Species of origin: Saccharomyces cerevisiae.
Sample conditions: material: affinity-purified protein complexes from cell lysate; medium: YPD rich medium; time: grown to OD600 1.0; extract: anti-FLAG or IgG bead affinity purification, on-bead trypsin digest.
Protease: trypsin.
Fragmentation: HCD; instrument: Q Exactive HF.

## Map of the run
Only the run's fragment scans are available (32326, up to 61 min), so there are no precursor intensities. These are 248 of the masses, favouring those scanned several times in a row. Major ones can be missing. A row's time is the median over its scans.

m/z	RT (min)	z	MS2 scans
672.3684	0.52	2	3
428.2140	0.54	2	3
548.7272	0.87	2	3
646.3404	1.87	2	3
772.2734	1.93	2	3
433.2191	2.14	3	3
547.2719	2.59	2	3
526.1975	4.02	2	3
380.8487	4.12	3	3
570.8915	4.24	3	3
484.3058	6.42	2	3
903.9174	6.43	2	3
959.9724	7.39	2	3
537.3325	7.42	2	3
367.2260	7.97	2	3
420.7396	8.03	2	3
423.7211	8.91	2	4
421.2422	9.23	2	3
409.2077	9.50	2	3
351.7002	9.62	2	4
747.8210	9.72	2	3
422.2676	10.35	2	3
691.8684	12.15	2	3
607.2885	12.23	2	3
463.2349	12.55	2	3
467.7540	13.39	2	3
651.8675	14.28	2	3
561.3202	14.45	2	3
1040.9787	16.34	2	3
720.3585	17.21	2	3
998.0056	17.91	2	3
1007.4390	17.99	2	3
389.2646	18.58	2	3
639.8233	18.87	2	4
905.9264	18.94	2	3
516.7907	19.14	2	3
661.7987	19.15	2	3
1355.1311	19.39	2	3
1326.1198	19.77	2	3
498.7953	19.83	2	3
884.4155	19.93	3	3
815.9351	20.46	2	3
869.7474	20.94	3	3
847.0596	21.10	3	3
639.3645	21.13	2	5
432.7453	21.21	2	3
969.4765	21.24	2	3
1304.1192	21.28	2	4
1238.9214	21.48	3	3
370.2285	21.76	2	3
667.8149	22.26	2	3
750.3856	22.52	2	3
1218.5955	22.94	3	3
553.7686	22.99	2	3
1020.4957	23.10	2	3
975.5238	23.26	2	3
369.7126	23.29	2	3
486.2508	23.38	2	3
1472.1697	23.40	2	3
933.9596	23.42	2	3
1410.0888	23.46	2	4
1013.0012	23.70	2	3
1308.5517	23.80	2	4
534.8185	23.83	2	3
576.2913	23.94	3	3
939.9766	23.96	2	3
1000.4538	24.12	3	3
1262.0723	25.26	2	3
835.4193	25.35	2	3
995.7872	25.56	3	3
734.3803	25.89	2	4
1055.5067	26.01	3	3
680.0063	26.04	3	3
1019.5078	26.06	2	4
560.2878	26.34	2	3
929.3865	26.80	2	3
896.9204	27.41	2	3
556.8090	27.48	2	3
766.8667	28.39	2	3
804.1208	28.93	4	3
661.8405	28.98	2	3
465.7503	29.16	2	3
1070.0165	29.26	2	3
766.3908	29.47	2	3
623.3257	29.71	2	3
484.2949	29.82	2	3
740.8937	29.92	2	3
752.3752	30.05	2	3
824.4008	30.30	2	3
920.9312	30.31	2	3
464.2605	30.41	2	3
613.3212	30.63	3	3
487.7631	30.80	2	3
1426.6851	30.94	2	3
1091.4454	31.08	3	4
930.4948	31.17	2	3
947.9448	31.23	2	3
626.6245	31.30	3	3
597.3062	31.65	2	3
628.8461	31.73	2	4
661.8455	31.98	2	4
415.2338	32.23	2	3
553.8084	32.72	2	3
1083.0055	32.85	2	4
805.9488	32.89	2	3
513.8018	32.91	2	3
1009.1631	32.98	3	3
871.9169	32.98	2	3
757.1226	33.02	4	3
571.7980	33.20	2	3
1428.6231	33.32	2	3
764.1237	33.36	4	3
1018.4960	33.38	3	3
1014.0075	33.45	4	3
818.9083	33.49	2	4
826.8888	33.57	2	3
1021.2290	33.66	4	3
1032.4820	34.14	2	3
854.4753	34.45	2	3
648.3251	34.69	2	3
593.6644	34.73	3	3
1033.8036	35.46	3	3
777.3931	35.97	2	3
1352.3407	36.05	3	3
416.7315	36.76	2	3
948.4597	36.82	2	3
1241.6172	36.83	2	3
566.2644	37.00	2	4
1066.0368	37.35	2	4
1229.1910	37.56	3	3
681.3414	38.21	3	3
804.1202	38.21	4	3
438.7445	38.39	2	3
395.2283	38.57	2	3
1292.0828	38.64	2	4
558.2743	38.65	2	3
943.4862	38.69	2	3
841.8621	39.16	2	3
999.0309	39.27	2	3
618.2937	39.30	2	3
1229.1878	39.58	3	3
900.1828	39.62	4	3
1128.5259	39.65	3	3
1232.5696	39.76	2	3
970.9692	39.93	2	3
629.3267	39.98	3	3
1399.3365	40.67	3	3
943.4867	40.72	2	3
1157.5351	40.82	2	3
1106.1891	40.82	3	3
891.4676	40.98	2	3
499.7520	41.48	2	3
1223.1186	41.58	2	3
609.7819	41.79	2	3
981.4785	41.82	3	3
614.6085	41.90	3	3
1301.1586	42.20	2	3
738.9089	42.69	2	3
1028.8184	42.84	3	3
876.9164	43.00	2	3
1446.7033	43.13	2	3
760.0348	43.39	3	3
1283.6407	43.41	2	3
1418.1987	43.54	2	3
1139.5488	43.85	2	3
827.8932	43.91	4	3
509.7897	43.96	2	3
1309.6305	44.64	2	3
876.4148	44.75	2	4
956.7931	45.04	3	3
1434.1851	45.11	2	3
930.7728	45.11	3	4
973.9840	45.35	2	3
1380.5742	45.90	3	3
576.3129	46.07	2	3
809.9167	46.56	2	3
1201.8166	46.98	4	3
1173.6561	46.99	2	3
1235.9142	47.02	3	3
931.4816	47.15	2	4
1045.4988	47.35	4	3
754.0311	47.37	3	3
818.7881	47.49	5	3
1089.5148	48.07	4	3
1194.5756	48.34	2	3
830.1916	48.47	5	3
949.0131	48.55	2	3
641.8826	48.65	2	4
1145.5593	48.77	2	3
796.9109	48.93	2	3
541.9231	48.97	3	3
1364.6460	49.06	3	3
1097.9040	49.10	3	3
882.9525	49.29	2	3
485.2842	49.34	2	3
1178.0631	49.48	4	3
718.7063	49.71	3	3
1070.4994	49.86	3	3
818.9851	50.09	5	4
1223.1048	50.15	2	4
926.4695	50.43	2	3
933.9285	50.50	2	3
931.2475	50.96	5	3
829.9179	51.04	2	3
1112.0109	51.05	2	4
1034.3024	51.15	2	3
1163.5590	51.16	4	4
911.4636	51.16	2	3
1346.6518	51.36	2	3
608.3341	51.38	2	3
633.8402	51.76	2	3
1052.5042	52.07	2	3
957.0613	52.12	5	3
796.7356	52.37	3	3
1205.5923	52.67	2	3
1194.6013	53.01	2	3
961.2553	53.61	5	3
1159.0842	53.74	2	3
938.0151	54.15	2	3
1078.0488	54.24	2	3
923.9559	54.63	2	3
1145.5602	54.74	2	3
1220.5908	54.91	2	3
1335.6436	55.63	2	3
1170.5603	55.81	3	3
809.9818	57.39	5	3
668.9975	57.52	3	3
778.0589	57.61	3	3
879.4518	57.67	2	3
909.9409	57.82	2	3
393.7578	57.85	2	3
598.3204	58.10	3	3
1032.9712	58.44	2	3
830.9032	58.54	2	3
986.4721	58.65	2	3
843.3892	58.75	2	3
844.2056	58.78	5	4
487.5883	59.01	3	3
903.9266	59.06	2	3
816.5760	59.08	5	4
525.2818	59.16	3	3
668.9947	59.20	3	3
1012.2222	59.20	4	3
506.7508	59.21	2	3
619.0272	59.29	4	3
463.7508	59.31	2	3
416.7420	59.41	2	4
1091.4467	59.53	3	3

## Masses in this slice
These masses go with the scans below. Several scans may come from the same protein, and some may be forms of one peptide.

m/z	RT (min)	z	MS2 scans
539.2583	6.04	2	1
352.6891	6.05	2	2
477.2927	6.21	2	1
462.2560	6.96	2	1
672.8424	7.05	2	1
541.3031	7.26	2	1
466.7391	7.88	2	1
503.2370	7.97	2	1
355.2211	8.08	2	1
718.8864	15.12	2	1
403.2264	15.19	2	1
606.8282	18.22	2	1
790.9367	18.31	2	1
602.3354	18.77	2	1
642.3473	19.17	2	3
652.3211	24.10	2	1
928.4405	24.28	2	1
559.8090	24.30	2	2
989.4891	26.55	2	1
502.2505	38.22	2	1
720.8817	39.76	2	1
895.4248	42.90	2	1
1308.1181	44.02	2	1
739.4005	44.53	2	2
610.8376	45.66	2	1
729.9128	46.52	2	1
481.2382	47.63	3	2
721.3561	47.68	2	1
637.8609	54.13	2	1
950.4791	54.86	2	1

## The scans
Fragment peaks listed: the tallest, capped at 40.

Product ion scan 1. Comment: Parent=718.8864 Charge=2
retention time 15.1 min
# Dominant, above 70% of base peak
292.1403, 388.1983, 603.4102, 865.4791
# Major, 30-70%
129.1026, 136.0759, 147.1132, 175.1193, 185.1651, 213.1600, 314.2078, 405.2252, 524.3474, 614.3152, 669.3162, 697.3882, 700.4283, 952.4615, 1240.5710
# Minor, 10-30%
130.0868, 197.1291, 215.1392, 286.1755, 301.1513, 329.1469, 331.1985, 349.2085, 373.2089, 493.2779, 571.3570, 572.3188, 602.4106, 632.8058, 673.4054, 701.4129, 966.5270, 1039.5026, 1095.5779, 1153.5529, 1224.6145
Top hit: VIEETPAPNLPEK [0.99]
Peak labels:
865.4791: y8
129.1026: y1-H2O
697.3882: y6
314.2078: a3
185.1651: a2
213.1600: b2
147.1132: y1
373.2089: y3
1224.6145: y11
966.5270: y9
493.2779: int. PAPNL
1095.5779: y10
130.0868: y1-NH3

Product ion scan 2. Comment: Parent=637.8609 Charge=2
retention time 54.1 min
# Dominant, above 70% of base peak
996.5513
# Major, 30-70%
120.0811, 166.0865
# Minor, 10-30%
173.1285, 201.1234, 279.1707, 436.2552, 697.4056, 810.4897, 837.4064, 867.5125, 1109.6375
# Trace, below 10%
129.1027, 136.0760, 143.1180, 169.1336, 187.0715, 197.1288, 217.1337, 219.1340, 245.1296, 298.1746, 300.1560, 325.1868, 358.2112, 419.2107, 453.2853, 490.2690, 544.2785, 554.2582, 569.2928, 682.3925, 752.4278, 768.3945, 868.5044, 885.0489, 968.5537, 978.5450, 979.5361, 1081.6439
Top hit: KPLNPFLGELF [0.99]
Peak labels:
996.5513: b9
120.0811: F immonium
166.0865: y1
810.4897: b7
279.1707: y2
867.5125: b8
1109.6375: b10
697.4056: b6
436.2552: b4-NH3
300.1560: int. LGE
187.0715: int. GE
544.2785: int. PFLGE
245.1296: int. PF
968.5537: a9
217.1337: int. PF-CO
1081.6439: a10
453.2853: b4
979.5361: b9-NH3
325.1868: int. PLN
682.3925: int. PLNPFL
978.5450: b9-H2O
358.2112: int. PFL
490.2690: b9-NH3(2+)

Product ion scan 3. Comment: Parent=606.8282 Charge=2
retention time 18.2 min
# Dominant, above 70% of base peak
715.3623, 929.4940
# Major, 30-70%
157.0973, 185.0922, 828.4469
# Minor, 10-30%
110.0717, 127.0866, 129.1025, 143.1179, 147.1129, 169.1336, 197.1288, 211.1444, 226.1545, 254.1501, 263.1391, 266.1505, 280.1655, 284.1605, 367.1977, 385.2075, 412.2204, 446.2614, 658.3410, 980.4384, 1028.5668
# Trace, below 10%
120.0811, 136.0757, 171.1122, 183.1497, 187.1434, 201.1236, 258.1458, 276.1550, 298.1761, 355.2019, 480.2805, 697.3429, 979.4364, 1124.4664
Top hit: SPVTLGPDGIEK [0.99]
Peak labels:
715.3623: y7
929.4940: y9
828.4469: y8
185.0922: b2
157.0973: a2
658.3410: y6
367.1977: b4-H2O
446.2614: y4
1028.5668: y10
284.1605: b3
385.2075: b4
129.1025: y1-H2O
169.1336: int. PV-CO
197.1288: int. PV
147.1129: y1
266.1505: b3-H2O
143.1179: int. LG-CO
280.1655: int. PVT-H2O
258.1458: y2-H2O
298.1761: int. PVT
276.1550: y2
201.1236: int. VT
480.2805: b5-H2O
171.1122: int. LG

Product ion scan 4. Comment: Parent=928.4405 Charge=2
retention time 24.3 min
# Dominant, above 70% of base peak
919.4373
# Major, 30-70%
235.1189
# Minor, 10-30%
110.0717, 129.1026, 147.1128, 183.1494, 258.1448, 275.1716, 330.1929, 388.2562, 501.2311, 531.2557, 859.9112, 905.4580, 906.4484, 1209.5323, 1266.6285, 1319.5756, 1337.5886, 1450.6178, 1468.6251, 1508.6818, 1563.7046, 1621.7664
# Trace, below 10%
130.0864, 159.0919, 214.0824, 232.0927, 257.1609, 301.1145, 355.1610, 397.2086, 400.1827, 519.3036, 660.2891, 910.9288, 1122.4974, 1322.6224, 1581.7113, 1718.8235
Top hit: HPIGELSSEEEEMLQK [0.99]
Peak labels:
919.4373: precursor-H2O(2+)
235.1189: b2
330.1929: b3-H2O
1508.6818: y13
1621.7664: y14
110.0717: H immonium
859.9112: y15(2+)
258.1448: y2-NH3
1209.5323: y10
1319.5756: b12-H2O
1337.5886: b12
147.1128: y1
275.1716: y2
129.1026: y1-H2O
1450.6178: b13-H2O
531.2557: b10-H2O(2+)
1468.6251: b13
1563.7046: b14-H2O
388.2562: y3
257.1609: y2-H2O
1581.7113: b14
1718.8235: y15
1322.6224: y11
130.0864: y1-NH3
1122.4974: y9
660.2891: b12-H2O(2+)
397.2086: int. PIGE

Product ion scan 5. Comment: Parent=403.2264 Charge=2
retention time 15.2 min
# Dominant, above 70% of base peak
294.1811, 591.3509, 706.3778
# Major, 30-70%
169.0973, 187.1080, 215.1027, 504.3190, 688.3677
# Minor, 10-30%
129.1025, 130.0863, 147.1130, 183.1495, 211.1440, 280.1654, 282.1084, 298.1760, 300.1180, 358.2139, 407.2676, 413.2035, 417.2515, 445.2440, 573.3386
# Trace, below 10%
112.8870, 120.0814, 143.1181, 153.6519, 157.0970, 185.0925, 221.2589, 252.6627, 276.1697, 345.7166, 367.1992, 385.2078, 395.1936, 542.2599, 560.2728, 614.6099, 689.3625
Top hit: VDSPLFK [0.99]
Peak labels:
706.3778: y6
294.1811: y2
591.3509: y5
504.3190: y4
187.1080: a2
215.1027: b2
688.3677: y6-H2O
413.2035: int. DSPL
298.1760: int. SPL
129.1025: y1-H2O
282.1084: int. DSP-H2O
211.1440: int. PL
147.1130: y1
300.1180: int. DSP
573.3386: y5-H2O
280.1654: int. SPL-H2O
445.2440: int. SPLF
183.1495: int. PL-CO
407.2676: y3
358.2139: int. PLF
130.0863: y1-NH3
276.1697: y2-H2O
185.0925: int. SP
120.0814: F immonium
157.0970: int. SP-CO
252.6627: y4(2+)

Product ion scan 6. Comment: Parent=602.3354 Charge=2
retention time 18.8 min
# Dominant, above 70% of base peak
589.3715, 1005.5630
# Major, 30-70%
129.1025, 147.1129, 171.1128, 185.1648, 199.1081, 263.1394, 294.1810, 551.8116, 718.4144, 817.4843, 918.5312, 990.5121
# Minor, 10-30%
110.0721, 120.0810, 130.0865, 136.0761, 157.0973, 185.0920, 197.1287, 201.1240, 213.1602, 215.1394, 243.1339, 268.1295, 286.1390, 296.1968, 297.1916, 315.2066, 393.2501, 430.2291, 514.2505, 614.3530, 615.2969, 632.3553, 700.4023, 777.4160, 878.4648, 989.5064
Top hit: TPSTVEPVVFK [0.99]
Peak labels:
1005.5630: y9
589.3715: y5
171.1128: a2
129.1025: y1-H2O
199.1081: b2
918.5312: y8
294.1810: y2
718.4144: y6
817.4843: y7
147.1129: y1
551.8116: y10(2+)
393.2501: y3
120.0810: F immonium
268.1295: b3-H2O
700.4023: y6-H2O
130.0865: y1-NH3
296.1968: int. PVV
185.0920: int. PS
201.1240: int. TV
157.0973: int. PS-CO
197.1287: int. PV
286.1390: b3
514.2505: int. PSTVE
615.2969: b6

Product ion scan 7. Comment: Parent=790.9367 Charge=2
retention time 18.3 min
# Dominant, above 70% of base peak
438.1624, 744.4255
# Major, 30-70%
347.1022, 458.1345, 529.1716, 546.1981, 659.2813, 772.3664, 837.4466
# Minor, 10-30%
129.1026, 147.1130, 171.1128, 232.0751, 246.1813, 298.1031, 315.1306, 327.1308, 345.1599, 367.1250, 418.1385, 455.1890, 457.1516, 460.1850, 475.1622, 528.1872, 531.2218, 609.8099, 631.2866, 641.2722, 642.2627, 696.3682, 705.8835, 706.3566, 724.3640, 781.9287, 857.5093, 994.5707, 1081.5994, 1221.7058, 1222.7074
Top hit: VATDLSHIPTNSVVK [0.99]
Peak labels:
744.4255: y7
837.4466: b8
724.3640: b7
1081.5994: y10
857.5093: y8
994.5707: y9
246.1813: y2
706.3566: b7-H2O
147.1130: y1
129.1026: y1-H2O
171.1128: b2
705.8835: y13(2+)
609.8099: b12-H2O(2+)
696.3682: a7
781.9287: precursor-H2O(2+)

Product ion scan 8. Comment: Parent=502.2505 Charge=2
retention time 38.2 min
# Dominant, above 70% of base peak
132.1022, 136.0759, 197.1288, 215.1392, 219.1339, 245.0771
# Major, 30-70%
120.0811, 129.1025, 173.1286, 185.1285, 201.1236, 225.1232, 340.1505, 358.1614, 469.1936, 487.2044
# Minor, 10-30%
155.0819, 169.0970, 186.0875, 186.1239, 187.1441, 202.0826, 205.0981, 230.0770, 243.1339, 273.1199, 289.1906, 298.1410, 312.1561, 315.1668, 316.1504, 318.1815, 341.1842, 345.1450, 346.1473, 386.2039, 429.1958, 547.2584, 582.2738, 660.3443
Top hit: ELDEIANSL [0.99]
Peak labels:
245.0771: int. DE
132.1022: y1
215.1392: a2
219.1339: y2
358.1614: b3
201.1236: y2-H2O
340.1505: b3-H2O
225.1232: b2-H2O
185.1285: int. IA
469.1936: b4-H2O
487.2044: b4
315.1668: y3-H2O
202.0826: int. NS
386.2039: y4-H2O
186.0875: int. AN
243.1339: b2
429.1958: int. DEIA
316.1504: y3-NH3
273.1199: int. ANS
582.2738: b5-H2O

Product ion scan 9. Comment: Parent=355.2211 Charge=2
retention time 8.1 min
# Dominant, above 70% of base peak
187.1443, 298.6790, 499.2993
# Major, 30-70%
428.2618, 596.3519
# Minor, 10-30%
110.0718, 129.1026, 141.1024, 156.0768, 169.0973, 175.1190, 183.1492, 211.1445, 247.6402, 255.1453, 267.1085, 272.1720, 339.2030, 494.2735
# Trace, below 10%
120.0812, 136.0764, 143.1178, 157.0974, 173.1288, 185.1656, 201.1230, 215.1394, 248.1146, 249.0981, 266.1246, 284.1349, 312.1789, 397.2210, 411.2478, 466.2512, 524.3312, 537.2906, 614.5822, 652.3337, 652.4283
Top hit: IPAGVPR [0.99]
Peak labels:
298.6790: y6(2+)
499.2993: y5
428.2618: y4
596.3519: y6
129.1026: int. GV-CO
183.1492: a2
141.1024: int. PA-CO
339.2030: b4
211.1445: b2
169.0973: int. PA
175.1190: y1
255.1453: y2-NH3
272.1720: y2
157.0974: int. GV

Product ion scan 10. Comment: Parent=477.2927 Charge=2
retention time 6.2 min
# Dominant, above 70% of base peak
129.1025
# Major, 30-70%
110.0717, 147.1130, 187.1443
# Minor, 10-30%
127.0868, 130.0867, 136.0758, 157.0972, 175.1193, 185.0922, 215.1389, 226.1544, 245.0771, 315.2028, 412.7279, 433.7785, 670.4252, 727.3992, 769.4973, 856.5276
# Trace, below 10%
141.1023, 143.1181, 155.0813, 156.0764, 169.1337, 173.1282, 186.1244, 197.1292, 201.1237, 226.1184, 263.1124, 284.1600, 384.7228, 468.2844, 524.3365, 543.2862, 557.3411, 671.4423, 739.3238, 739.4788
Top hit: SPVINKPAK [0.99]
Peak labels:
129.1025: y1-H2O
147.1130: y1
670.4252: y6
130.0867: y1-NH3
157.0972: a2
769.4973: y7
185.0922: b2
315.2028: y3
433.7785: y8(2+)
557.3411: y5
284.1600: b3
201.1237: y2-NH3
468.2844: precursor-H2O(2+)

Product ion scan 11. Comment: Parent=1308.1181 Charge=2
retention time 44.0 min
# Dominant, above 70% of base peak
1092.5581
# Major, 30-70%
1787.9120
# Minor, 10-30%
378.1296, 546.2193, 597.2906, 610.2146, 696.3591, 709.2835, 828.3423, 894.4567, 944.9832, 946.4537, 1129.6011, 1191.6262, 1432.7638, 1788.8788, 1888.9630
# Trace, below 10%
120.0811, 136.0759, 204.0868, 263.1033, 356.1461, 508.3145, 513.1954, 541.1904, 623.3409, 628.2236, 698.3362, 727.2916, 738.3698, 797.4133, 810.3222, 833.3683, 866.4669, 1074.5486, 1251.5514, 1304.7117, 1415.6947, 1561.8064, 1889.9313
Top hit: DFDYSVTPEEGALVPEKDDTFLK [0.99]
Peak labels:
1092.5581: y9
1787.9120: y16
378.1296: b3
894.4567: y16(2+)
1191.6262: y10
1888.9630: y17
1432.7638: y13
944.9832: y17(2+)
828.3423: b7
597.2906: int. PEEGAL
610.2146: b5-H2O
709.2835: b6-H2O
263.1033: b2
628.2236: b5
1304.7117: y11
136.0759: Y immonium
866.4669: y7
508.3145: y4
541.1904: b4
623.3409: y5
1074.5486: y9-H2O
738.3698: y6
356.1461: int. PEE
727.2916: b6
1561.8064: y14
513.1954: a4
120.0811: F immonium

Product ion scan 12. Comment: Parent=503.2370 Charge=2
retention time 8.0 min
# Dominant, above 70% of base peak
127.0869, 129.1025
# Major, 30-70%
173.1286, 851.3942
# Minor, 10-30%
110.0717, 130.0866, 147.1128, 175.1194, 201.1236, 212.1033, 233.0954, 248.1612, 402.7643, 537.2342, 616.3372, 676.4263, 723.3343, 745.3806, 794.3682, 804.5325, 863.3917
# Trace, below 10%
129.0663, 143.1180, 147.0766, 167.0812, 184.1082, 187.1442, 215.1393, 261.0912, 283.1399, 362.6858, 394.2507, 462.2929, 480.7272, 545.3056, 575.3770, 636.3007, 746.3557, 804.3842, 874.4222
Top hit: MEEAIEQR [0.90]
Peak labels:
745.3806: y6
175.1194: y1
616.3372: y5
233.0954: a2
874.4222: y7
261.0912: b2
545.3056: y4

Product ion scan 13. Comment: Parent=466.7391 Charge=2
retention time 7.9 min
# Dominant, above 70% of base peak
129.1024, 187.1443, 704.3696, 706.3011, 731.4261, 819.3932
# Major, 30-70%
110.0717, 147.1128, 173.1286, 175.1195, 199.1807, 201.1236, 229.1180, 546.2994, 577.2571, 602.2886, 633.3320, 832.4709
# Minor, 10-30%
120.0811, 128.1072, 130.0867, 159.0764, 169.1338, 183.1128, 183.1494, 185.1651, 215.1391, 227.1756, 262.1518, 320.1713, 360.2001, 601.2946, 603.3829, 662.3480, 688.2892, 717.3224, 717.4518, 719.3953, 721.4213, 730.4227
Top hit: IDASGSINR [0.90]; else LLEGEESR [0.05]
Peak labels (first sequence):
819.3932: y8
704.3696: y7
201.1236: a2
229.1180: b2
633.3320: y6
175.1195: y1
546.2994: y5

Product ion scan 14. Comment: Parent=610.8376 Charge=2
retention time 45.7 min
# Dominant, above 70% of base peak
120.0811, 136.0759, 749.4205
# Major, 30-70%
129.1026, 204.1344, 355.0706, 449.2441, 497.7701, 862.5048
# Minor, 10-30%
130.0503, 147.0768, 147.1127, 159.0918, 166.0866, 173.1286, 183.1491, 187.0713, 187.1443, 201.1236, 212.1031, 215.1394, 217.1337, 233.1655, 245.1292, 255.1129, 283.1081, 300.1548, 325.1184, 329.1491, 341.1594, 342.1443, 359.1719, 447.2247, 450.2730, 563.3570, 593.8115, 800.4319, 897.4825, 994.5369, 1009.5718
Top hit: NPFLGELFVGK [0.99]
Peak labels:
120.0811: F immonium
749.4205: y7
862.5048: y8
129.1026: y1-H2O
204.1344: y2
359.1719: b3
342.1443: b3-NH3
187.0713: int. GE
217.1337: int. PF-CO
1009.5718: y9
245.1292: int. PF
212.1031: b2
147.1127: y1
450.2730: y4
300.1548: int. LGE
447.2247: int. FLGE
341.1594: b3-H2O
563.3570: y5

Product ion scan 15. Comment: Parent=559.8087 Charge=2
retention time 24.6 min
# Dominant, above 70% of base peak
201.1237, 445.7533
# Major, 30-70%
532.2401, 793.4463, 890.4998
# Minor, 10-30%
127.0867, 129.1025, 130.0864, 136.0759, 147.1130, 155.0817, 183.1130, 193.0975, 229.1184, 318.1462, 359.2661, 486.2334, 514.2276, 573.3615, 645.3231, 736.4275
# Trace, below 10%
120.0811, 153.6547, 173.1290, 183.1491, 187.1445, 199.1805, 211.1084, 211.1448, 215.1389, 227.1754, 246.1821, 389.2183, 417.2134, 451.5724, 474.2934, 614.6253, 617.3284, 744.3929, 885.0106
Top hit: EVPGYVDIVK [0.99]
Peak labels:
445.7533: y8(2+)
201.1237: a2
793.4463: y7
890.4998: y8
532.2401: int. PGYVD
147.1130: y1
129.1025: y1-H2O
736.4275: y6
645.3231: b6
136.0759: Y immonium
155.0817: int. PG
229.1184: b2
573.3615: y5
318.1462: int. PGY
130.0864: y1-NH3
127.0867: int. PG-CO
359.2661: y3
474.2934: y4
417.2134: int. VPGY
211.1084: b2-H2O
246.1821: y2
617.3284: a6

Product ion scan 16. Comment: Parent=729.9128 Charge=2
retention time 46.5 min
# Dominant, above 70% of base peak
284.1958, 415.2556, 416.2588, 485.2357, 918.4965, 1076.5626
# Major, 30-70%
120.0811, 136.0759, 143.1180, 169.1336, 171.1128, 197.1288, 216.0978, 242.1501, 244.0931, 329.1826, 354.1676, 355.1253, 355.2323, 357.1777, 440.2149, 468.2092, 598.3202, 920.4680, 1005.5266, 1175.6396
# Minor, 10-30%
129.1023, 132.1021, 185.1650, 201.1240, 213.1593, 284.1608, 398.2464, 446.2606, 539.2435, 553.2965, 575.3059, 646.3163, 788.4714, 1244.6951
Top hit: GILVASPFVELEGK [0.99]
Peak labels:
1076.5626: y10
284.1958: b3
918.4965: y8
120.0811: F immonium
1005.5266: y9
171.1128: b2
143.1180: a2
1175.6396: y11
129.1023: y1-H2O
575.3059: y5
446.2606: y4

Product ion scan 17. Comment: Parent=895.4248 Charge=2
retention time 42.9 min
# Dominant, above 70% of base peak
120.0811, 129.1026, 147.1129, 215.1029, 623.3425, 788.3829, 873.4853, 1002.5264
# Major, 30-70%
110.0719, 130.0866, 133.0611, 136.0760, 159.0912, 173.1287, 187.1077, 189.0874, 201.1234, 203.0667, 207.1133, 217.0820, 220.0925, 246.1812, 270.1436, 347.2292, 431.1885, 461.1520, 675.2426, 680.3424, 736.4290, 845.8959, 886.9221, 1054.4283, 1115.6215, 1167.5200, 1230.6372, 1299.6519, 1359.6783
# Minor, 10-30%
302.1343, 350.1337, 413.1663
Top hit: VDSEEDIEHIFETVK [0.99]
Peak labels:
1002.5264: y8
120.0811: F immonium
873.4853: y7
147.1129: y1
623.3425: y5
129.1026: y1-H2O
788.3829: y13(2+)
215.1029: b2
1230.6372: y10
130.0866: y1-NH3
347.2292: y3
217.0820: int. SE
187.1077: a2
1054.4283: b9
1359.6783: y11
736.4290: y6
203.0667: int. DS
461.1520: int. DSEE
845.8959: y14(2+)
1115.6215: y9
173.1287: int. TV-CO
246.1812: y2
201.1234: int. TV
110.0719: H immonium
1167.5200: b10
680.3424: y11(2+)
189.0874: int. SE-CO
675.2426: b6
886.9221: precursor-NH3(2+)
413.1663: b4-H2O
302.1343: b3

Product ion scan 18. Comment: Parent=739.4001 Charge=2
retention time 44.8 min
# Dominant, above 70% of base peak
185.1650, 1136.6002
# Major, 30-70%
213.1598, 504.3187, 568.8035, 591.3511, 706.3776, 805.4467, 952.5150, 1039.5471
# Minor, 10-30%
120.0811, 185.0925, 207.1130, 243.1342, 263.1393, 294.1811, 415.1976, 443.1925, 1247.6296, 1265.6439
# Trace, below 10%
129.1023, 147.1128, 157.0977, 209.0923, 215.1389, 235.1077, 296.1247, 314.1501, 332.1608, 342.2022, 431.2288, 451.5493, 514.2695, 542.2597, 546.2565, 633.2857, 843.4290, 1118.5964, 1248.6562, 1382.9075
Relative to scan 5, this peptide measures about 672.35 Da heavier. The peaks in common include that scan's y1, y2, y4, y5 and y6.
Top hit: VIEPSFVDSPLFK [0.99]
Peak labels:
185.1650: a2
1136.6002: y10
213.1598: b2
706.3776: y6
805.4467: y7
591.3511: y5
504.3187: y4
1039.5471: y9
568.8035: y10(2+)
952.5150: y8
1265.6439: y11
120.0811: F immonium
294.1811: y2
185.0925: int. PS
1247.6296: y11-H2O
207.1130: int. SF-CO
243.1342: int. IE
342.2022: b3
157.0977: int. PS-CO
546.2565: int. PSFVD
147.1128: y1
332.1608: int. PSF
235.1077: int. SF
314.1501: int. PSF-H2O
633.2857: int. PSFVDS
1118.5964: y10-H2O
215.1389: int. IE-CO
431.2288: int. PSFV
129.1023: y1-H2O

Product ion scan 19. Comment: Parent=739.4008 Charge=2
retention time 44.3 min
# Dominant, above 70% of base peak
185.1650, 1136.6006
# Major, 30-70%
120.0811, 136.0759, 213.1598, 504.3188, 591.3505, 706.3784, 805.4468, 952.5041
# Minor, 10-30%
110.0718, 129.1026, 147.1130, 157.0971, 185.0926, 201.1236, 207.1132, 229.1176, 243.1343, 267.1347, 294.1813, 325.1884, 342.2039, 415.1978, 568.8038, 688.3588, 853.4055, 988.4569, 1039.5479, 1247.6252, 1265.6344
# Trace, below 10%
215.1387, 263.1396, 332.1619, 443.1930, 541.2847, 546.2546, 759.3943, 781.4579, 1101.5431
The same precursor as scan 18. The peaks in common include that scan's y4, y5, y6, y7, y9, y10, y10(2+) and y11.
Top hit: VIEPSFVDSPLFK [0.99]
Peak labels:
185.1650: a2
1136.6006: y10
213.1598: b2
706.3784: y6
591.3505: y5
805.4468: y7
504.3188: y4
120.0811: F immonium
1039.5479: y9
568.8038: y10(2+)
1265.6344: y11
185.0926: int. PS
129.1026: y1-H2O
294.1813: y2
147.1130: y1
157.0971: int. PS-CO
243.1343: int. IE
342.2039: b3
1247.6252: y11-H2O
215.1387: int. IE-CO
332.1619: int. PSF
546.2546: int. PSFVD

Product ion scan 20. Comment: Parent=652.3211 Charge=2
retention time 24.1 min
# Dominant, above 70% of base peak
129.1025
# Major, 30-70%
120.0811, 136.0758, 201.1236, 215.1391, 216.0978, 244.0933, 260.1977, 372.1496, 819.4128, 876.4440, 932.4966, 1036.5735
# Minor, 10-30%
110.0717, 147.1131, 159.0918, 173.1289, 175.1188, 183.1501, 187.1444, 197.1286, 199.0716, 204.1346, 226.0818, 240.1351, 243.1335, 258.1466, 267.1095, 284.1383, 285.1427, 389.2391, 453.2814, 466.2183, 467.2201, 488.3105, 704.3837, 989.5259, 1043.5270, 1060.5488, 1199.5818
Top hit: NEQLDSEVEKL [0.99]
Peak labels:
819.4128: y7
932.4966: y8
216.0978: a2
244.0933: b2
372.1496: b3
260.1977: y2
467.2201: b4-H2O
704.3837: y6
1060.5488: y9
226.0818: b2-H2O
1043.5270: y9-NH3
389.2391: y3
488.3105: y4

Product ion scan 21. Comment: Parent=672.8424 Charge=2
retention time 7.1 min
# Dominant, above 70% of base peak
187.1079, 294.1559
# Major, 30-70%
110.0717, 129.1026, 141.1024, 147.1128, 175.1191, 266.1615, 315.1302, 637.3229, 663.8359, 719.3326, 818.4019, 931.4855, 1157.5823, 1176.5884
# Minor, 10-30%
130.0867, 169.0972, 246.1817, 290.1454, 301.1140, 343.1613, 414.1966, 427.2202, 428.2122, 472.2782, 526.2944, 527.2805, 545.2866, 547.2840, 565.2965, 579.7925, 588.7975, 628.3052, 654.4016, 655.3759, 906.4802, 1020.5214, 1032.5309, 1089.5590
Top hit: APSGTLVGDKEDR [0.99]
Peak labels:
719.3326: y6
637.3229: y12(2+)
818.4019: y7
1176.5884: y11
175.1191: y1
663.8359: precursor-H2O(2+)
931.4855: y8
141.1024: a2
547.2840: y4
169.0972: b2
1089.5590: y10
527.2805: b6
290.1454: y2
343.1613: int. PSGT
545.2866: y10(2+)
588.7975: y11(2+)
1032.5309: y9
579.7925: y11-H2O(2+)
414.1966: b5

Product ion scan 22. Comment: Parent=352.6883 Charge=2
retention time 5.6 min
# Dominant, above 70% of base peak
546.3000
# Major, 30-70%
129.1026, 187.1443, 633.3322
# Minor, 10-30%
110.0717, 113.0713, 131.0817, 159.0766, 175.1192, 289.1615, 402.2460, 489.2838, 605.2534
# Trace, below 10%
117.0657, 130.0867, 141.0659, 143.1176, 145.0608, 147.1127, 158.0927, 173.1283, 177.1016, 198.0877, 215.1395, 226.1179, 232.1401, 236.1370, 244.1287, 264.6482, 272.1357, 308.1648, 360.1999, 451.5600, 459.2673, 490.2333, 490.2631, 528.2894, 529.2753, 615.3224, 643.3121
Against scan 13, the neutral mass is about 228.10 Da lighter. Recurring here: scan 13's y1, y5 and y6.
Top hit: ASGSINR [0.99]
Peak labels:
546.3000: y5
633.3322: y6
131.0817: a2
159.0766: b2
175.1192: y1
289.1615: y2
489.2838: y4
402.2460: y3
272.1357: y2-NH3
615.3224: y6-H2O
145.0608: int. SG
308.1648: y6-H2O(2+)
528.2894: y5-H2O
141.0659: b2-H2O
158.0927: y1-NH3
198.0877: b3-H2O
264.6482: y5-H2O(2+)
529.2753: y5-NH3
236.1370: y4-H2O(2+)
117.0657: int. SG-CO

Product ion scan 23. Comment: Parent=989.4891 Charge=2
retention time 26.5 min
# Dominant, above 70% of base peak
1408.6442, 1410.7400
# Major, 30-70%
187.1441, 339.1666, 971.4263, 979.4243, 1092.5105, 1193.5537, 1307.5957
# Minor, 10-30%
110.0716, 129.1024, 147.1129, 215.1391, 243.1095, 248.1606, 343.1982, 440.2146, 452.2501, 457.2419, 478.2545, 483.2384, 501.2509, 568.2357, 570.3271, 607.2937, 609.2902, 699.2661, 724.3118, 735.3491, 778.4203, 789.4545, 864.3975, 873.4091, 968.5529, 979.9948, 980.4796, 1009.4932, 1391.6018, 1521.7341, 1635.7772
Top hit: TLQNLTNTLDEQETETK [0.90]
Peak labels:
1408.6442: y12
1307.5957: y11
187.1441: a2
979.4243: y8
1193.5537: y10
1092.5105: y9
864.3975: y7
243.1095: int. QN
129.1024: y1-H2O
457.2419: b4
570.3271: b5
1635.7772: y14
478.2545: y4
980.4796: precursor-H2O(2+)
215.1391: b2
1521.7341: y13
607.2937: y5
248.1606: y2
735.3491: y6
343.1982: b3
440.2146: b4-NH3
873.4091: y15-H2O(2+)
147.1129: y1

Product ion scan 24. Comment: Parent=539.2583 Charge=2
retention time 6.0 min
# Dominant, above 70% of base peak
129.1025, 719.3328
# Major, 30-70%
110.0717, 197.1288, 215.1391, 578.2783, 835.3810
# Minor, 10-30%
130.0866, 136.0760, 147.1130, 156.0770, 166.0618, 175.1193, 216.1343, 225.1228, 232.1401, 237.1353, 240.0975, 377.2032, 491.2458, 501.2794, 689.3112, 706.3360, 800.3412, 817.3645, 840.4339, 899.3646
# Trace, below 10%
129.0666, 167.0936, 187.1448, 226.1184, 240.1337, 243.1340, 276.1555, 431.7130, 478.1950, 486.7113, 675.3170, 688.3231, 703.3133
Top hit: ELEQSNTEK [0.99]
Peak labels:
129.1025: y1-H2O
215.1391: a2
578.2783: y5
835.3810: y7
147.1130: y1
706.3360: y6
689.3112: y6-NH3
225.1228: b2-H2O
817.3645: y7-H2O
130.0866: y1-NH3
377.2032: y3
491.2458: y4
243.1340: b2
688.3231: y6-H2O
276.1555: y2

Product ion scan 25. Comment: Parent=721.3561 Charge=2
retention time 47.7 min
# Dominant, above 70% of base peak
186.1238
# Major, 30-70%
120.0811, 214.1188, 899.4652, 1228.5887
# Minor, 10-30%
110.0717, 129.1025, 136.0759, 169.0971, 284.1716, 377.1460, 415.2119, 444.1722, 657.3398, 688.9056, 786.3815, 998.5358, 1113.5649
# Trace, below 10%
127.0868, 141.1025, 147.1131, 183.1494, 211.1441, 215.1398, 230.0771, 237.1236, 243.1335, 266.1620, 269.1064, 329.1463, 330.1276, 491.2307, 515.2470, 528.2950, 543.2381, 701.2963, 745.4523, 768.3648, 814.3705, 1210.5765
Top hit: NVDDVIEEIMHK [0.99]
Peak labels:
186.1238: a2
1228.5887: y10
899.4652: y7
214.1188: b2
786.3815: y6
284.1716: y2
444.1722: b4
415.2119: y3
1113.5649: y9
657.3398: y5
998.5358: y8
129.1025: y1-H2O
110.0717: H immonium
147.1131: y1
528.2950: y4
266.1620: y2-H2O
330.1276: int. VDD
543.2381: b5
1210.5765: y10-H2O
329.1463: b3
515.2470: a5
768.3648: y6-H2O
243.1335: int. IE
215.1398: int. IE-CO
269.1064: int. MH

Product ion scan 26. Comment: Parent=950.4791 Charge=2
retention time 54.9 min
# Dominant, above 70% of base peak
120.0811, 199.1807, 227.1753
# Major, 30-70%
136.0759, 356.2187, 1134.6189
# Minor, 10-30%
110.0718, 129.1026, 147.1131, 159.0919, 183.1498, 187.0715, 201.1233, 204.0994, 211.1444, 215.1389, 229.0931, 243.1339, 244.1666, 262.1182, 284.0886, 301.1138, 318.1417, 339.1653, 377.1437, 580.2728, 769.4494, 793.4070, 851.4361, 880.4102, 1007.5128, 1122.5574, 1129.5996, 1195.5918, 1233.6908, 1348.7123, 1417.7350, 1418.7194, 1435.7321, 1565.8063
Top hit: LLELSNVLHDVDSFNNA [0.99]
Peak labels:
120.0811: F immonium
199.1807: a2
227.1753: b2
356.2187: b3
1134.6189: b10
1348.7123: b12
301.1138: y3-NH3
187.0715: y2-NH3
243.1339: int. LE
229.0931: int. NN
204.0994: y2
1417.7350: b13-H2O
1435.7321: b13
318.1417: y3
201.1233: int. LS
1233.6908: b11
262.1182: int. FN
215.1389: int. LE-CO
769.4494: b7
110.0718: H immonium
1565.8063: b14-NH3
1418.7194: b13-NH3

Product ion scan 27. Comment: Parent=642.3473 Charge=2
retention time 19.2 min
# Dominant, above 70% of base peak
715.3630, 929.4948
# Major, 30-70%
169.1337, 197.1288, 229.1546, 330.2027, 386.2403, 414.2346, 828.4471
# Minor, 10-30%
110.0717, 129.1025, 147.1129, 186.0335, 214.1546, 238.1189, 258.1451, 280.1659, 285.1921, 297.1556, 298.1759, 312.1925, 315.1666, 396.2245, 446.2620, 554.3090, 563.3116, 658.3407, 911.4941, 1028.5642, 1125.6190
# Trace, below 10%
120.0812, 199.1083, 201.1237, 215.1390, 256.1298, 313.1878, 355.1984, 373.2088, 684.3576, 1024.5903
Relative to scan 3, this peptide measures about 71.04 Da heavier. Recurring here: scan 3's y1, y4, y6, y7, y8, y9 and y10. Shifted by that mass: that scan's b2 to 256.1298 (b3 here), b3 to 355.1984 (b4 here).
Top hit: ASPVTLGPDGIEK [0.99]
Peak labels:
929.4948: y9
715.3630: y7
169.1337: int. PV-CO
197.1288: int. PV
828.4471: y8
658.3407: y6
129.1025: y1-H2O
298.1759: int. PVT
446.2620: y4
258.1451: y2-H2O
1028.5642: y10
563.3116: y11(2+)
147.1129: y1
280.1659: int. PVT-H2O
1125.6190: y11
554.3090: y11-H2O(2+)
238.1189: b3-H2O
201.1237: int. VT
355.1984: b4
215.1390: int. TL
256.1298: b3

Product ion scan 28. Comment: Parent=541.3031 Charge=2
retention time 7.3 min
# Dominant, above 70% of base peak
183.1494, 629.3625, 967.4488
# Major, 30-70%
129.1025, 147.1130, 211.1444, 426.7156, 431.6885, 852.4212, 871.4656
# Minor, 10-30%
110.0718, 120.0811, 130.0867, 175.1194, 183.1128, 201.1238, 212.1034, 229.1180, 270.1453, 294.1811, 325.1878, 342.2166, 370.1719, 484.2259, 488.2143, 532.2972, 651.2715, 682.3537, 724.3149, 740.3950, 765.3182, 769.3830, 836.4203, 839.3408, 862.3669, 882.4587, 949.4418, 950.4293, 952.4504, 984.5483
Top hit: PINQPSGQIK [0.99]
Peak labels:
183.1494: a2
629.3625: y6
129.1025: y1-H2O
871.4656: y8
147.1130: y1
211.1444: b2
130.0867: y1-NH3
370.1719: int. QPSG
740.3950: y7-NH3
325.1878: b3
984.5483: y9
532.2972: precursor-H2O(2+)

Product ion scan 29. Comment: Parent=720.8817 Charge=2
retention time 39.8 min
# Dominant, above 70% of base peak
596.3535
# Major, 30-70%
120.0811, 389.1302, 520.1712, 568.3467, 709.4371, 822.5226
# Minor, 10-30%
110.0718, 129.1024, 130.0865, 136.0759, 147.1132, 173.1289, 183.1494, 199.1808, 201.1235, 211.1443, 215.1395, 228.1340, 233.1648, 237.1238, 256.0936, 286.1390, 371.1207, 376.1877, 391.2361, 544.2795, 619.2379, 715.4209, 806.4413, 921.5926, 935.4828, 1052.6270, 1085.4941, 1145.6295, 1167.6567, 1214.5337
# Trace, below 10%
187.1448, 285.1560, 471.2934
Top hit: [Carbamidomethyl]-DTDMVLIPAGVPR [0.55]; else D[Carbamidomethyl]TDMVLIPAGVPR [0.15]; else anything else [0.30]
Peak labels (first sequence):
596.3535: y6
822.5226: y8
389.1302: b3
520.1712: b4
709.4371: y7
619.2379: b5
921.5926: y9
183.1494: int. IP-CO
371.1207: b3-H2O
1167.6567: y11
228.1340: int. AGV
1052.6270: y10
211.1443: int. IP
256.0936: b2-H2O

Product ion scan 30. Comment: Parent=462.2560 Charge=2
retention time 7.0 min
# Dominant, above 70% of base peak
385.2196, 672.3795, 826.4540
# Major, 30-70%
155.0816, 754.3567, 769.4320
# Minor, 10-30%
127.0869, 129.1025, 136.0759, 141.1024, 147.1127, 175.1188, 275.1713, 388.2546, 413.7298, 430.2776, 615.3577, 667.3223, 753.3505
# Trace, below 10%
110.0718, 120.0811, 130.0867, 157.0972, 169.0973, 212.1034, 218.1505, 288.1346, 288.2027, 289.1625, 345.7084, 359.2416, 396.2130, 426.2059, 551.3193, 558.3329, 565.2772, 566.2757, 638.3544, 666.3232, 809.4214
Top hit: PGPGGQAALR [0.99]
Peak labels:
826.4540: y9
672.3795: y7
385.2196: y8(2+)
769.4320: y8
155.0816: b2
615.3577: y6
127.0869: a2
430.2776: y4
413.7298: y9(2+)
175.1188: y1
558.3329: y5
212.1034: int. GPG
565.2772: b7
359.2416: y3
809.4214: y9-NH3
288.2027: y2

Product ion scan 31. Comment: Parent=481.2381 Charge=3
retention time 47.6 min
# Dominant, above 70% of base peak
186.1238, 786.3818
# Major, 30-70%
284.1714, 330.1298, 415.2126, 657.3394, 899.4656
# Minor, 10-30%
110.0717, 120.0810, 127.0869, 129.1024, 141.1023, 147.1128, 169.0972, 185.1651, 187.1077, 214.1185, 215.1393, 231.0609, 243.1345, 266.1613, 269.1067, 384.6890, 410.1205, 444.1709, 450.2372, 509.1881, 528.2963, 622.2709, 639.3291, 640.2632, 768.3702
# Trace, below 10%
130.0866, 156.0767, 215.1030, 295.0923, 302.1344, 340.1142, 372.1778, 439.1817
The same neutral mass as scan 25, at another charge and at about the same time. Shared peaks include scan 25's b4, y1, y2, y3, y4, y5, y6 and y7.
Top hit: NVDDVIEEIMHK [0.99]
Peak labels:
186.1238: a2
786.3818: y6
899.4656: y7
330.1298: int. VDD
284.1714: y2
657.3394: y5
415.2126: y3
768.3702: y6-H2O
231.0609: int. DD
528.2963: y4
110.0717: H immonium
450.2372: y7(2+)
214.1185: b2
266.1613: y2-H2O
269.1067: int. MH
187.1077: int. VD-CO
129.1024: y1-H2O
444.1709: b4
147.1128: y1
243.1345: int. IE
384.6890: y6-H2O(2+)
639.3291: y5-H2O
215.1393: int. IE-CO
130.0866: y1-NH3
372.1778: int. IEE
215.1030: int. VD

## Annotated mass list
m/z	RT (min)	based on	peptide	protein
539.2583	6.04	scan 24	ELEQSNTEK	TPM2
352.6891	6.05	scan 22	ASGSINR	RPS19A (or a close relative)
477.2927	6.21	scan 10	SPVINKPAK	SDO1
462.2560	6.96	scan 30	PGPGGQAALR	RPS14A (or a close relative)
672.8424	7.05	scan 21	APSGTLVGDKEDR	KES1
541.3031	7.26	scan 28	PINQPSGQIK	SDO1
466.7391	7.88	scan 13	IDASGSINR	RPS19A (or a close relative)
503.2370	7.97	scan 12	MEEAIEQR	RPG1
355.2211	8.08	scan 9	IPAGVPR	MDH1 (or a close relative)
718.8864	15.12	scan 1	VIEETPAPNLPEK	DUR1,2
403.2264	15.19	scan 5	VDSPLFK	MDH1
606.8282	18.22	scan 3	SPVTLGPDGIEK	MDH1
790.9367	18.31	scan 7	VATDLSHIPTNSVVK	MDH1
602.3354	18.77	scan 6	TPSTVEPVVFK	RPG1
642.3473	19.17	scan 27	ASPVTLGPDGIEK	MDH1
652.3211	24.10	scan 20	NEQLDSEVEKL	TPM2
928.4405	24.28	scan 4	HPIGELSSEEEEMLQK	MDH1
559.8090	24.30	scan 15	EVPGYVDIVK	RPS19A (or a close relative)
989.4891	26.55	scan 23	TLQNLTNTLDEQETETK	SEC31
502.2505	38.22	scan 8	ELDEIANSL	TPM2
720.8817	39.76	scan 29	[Carbamidomethyl]-DTDMVLIPAGVPR (uncertain)	MDH1, if the peptide is right
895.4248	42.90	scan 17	VDSEEDIEHIFETVK	DUR1,2
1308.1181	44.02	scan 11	DFDYSVTPEEGALVPEKDDTFLK	KES1
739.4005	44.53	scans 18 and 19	VIEPSFVDSPLFK	MDH1
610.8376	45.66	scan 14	NPFLGELFVGK	KES1
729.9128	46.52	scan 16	GILVASPFVELEGK	KES1
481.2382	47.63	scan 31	NVDDVIEEIMHK	SDO1
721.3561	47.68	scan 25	NVDDVIEEIMHK	SDO1
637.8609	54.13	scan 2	KPLNPFLGELF	KES1
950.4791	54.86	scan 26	LLELSNVLHDVDSFNNA	RPG1

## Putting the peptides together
- Scans 1 and 17: 2 peptides of Urea amidolyase (DUR1,2, P32528). These scans cover residues 801-815 and 868-880 of its 1835 residues.
- Scans 2, 11, 14, 16 and 21: 5 peptides of Oxysterol-binding protein homolog 4 (KES1, P35844). These scans cover residues 109-122, 205-218, 364-386 and 398-410 of its 434 residues.
- Scans 3, 4, 5, 7, 9, 18, 19 and 27: 7 peptides of Malate dehydrogenase, mitochondrial (MDH1, P17505). These scans cover residues 57-71, 93-99, 266-278, 286-298 and 300-315 of its 334 residues. 1 of the peptides could also come from a close relative. Scan 29 may belong here too.
- Scans 6, 12 and 26: 3 peptides of Eukaryotic translation initiation factor 3 subunit A (RPG1, P38249). These scans cover residues 44-54, 557-573 and 909-916 of its 964 residues.
- Scans 8, 20 and 24: 3 peptides of Tropomyosin-2 (TPM2, P40414). These scans cover residues 31-39, 50-60 and 150-158 of its 161 residues.
- Scans 10, 25, 28 and 31: 3 peptides of Ribosome maturation protein SDO1 (SDO1, Q07953). These scans cover residues 2-11, 79-90 and 143-151 of its 250 residues.
- Scans 13, 15 and 22: 3 peptides of Small ribosomal subunit protein eS19A (RPS19A, P07280). These scans cover residues 29-38 and 94-102 of its 144 residues. Each could also come from a close relative.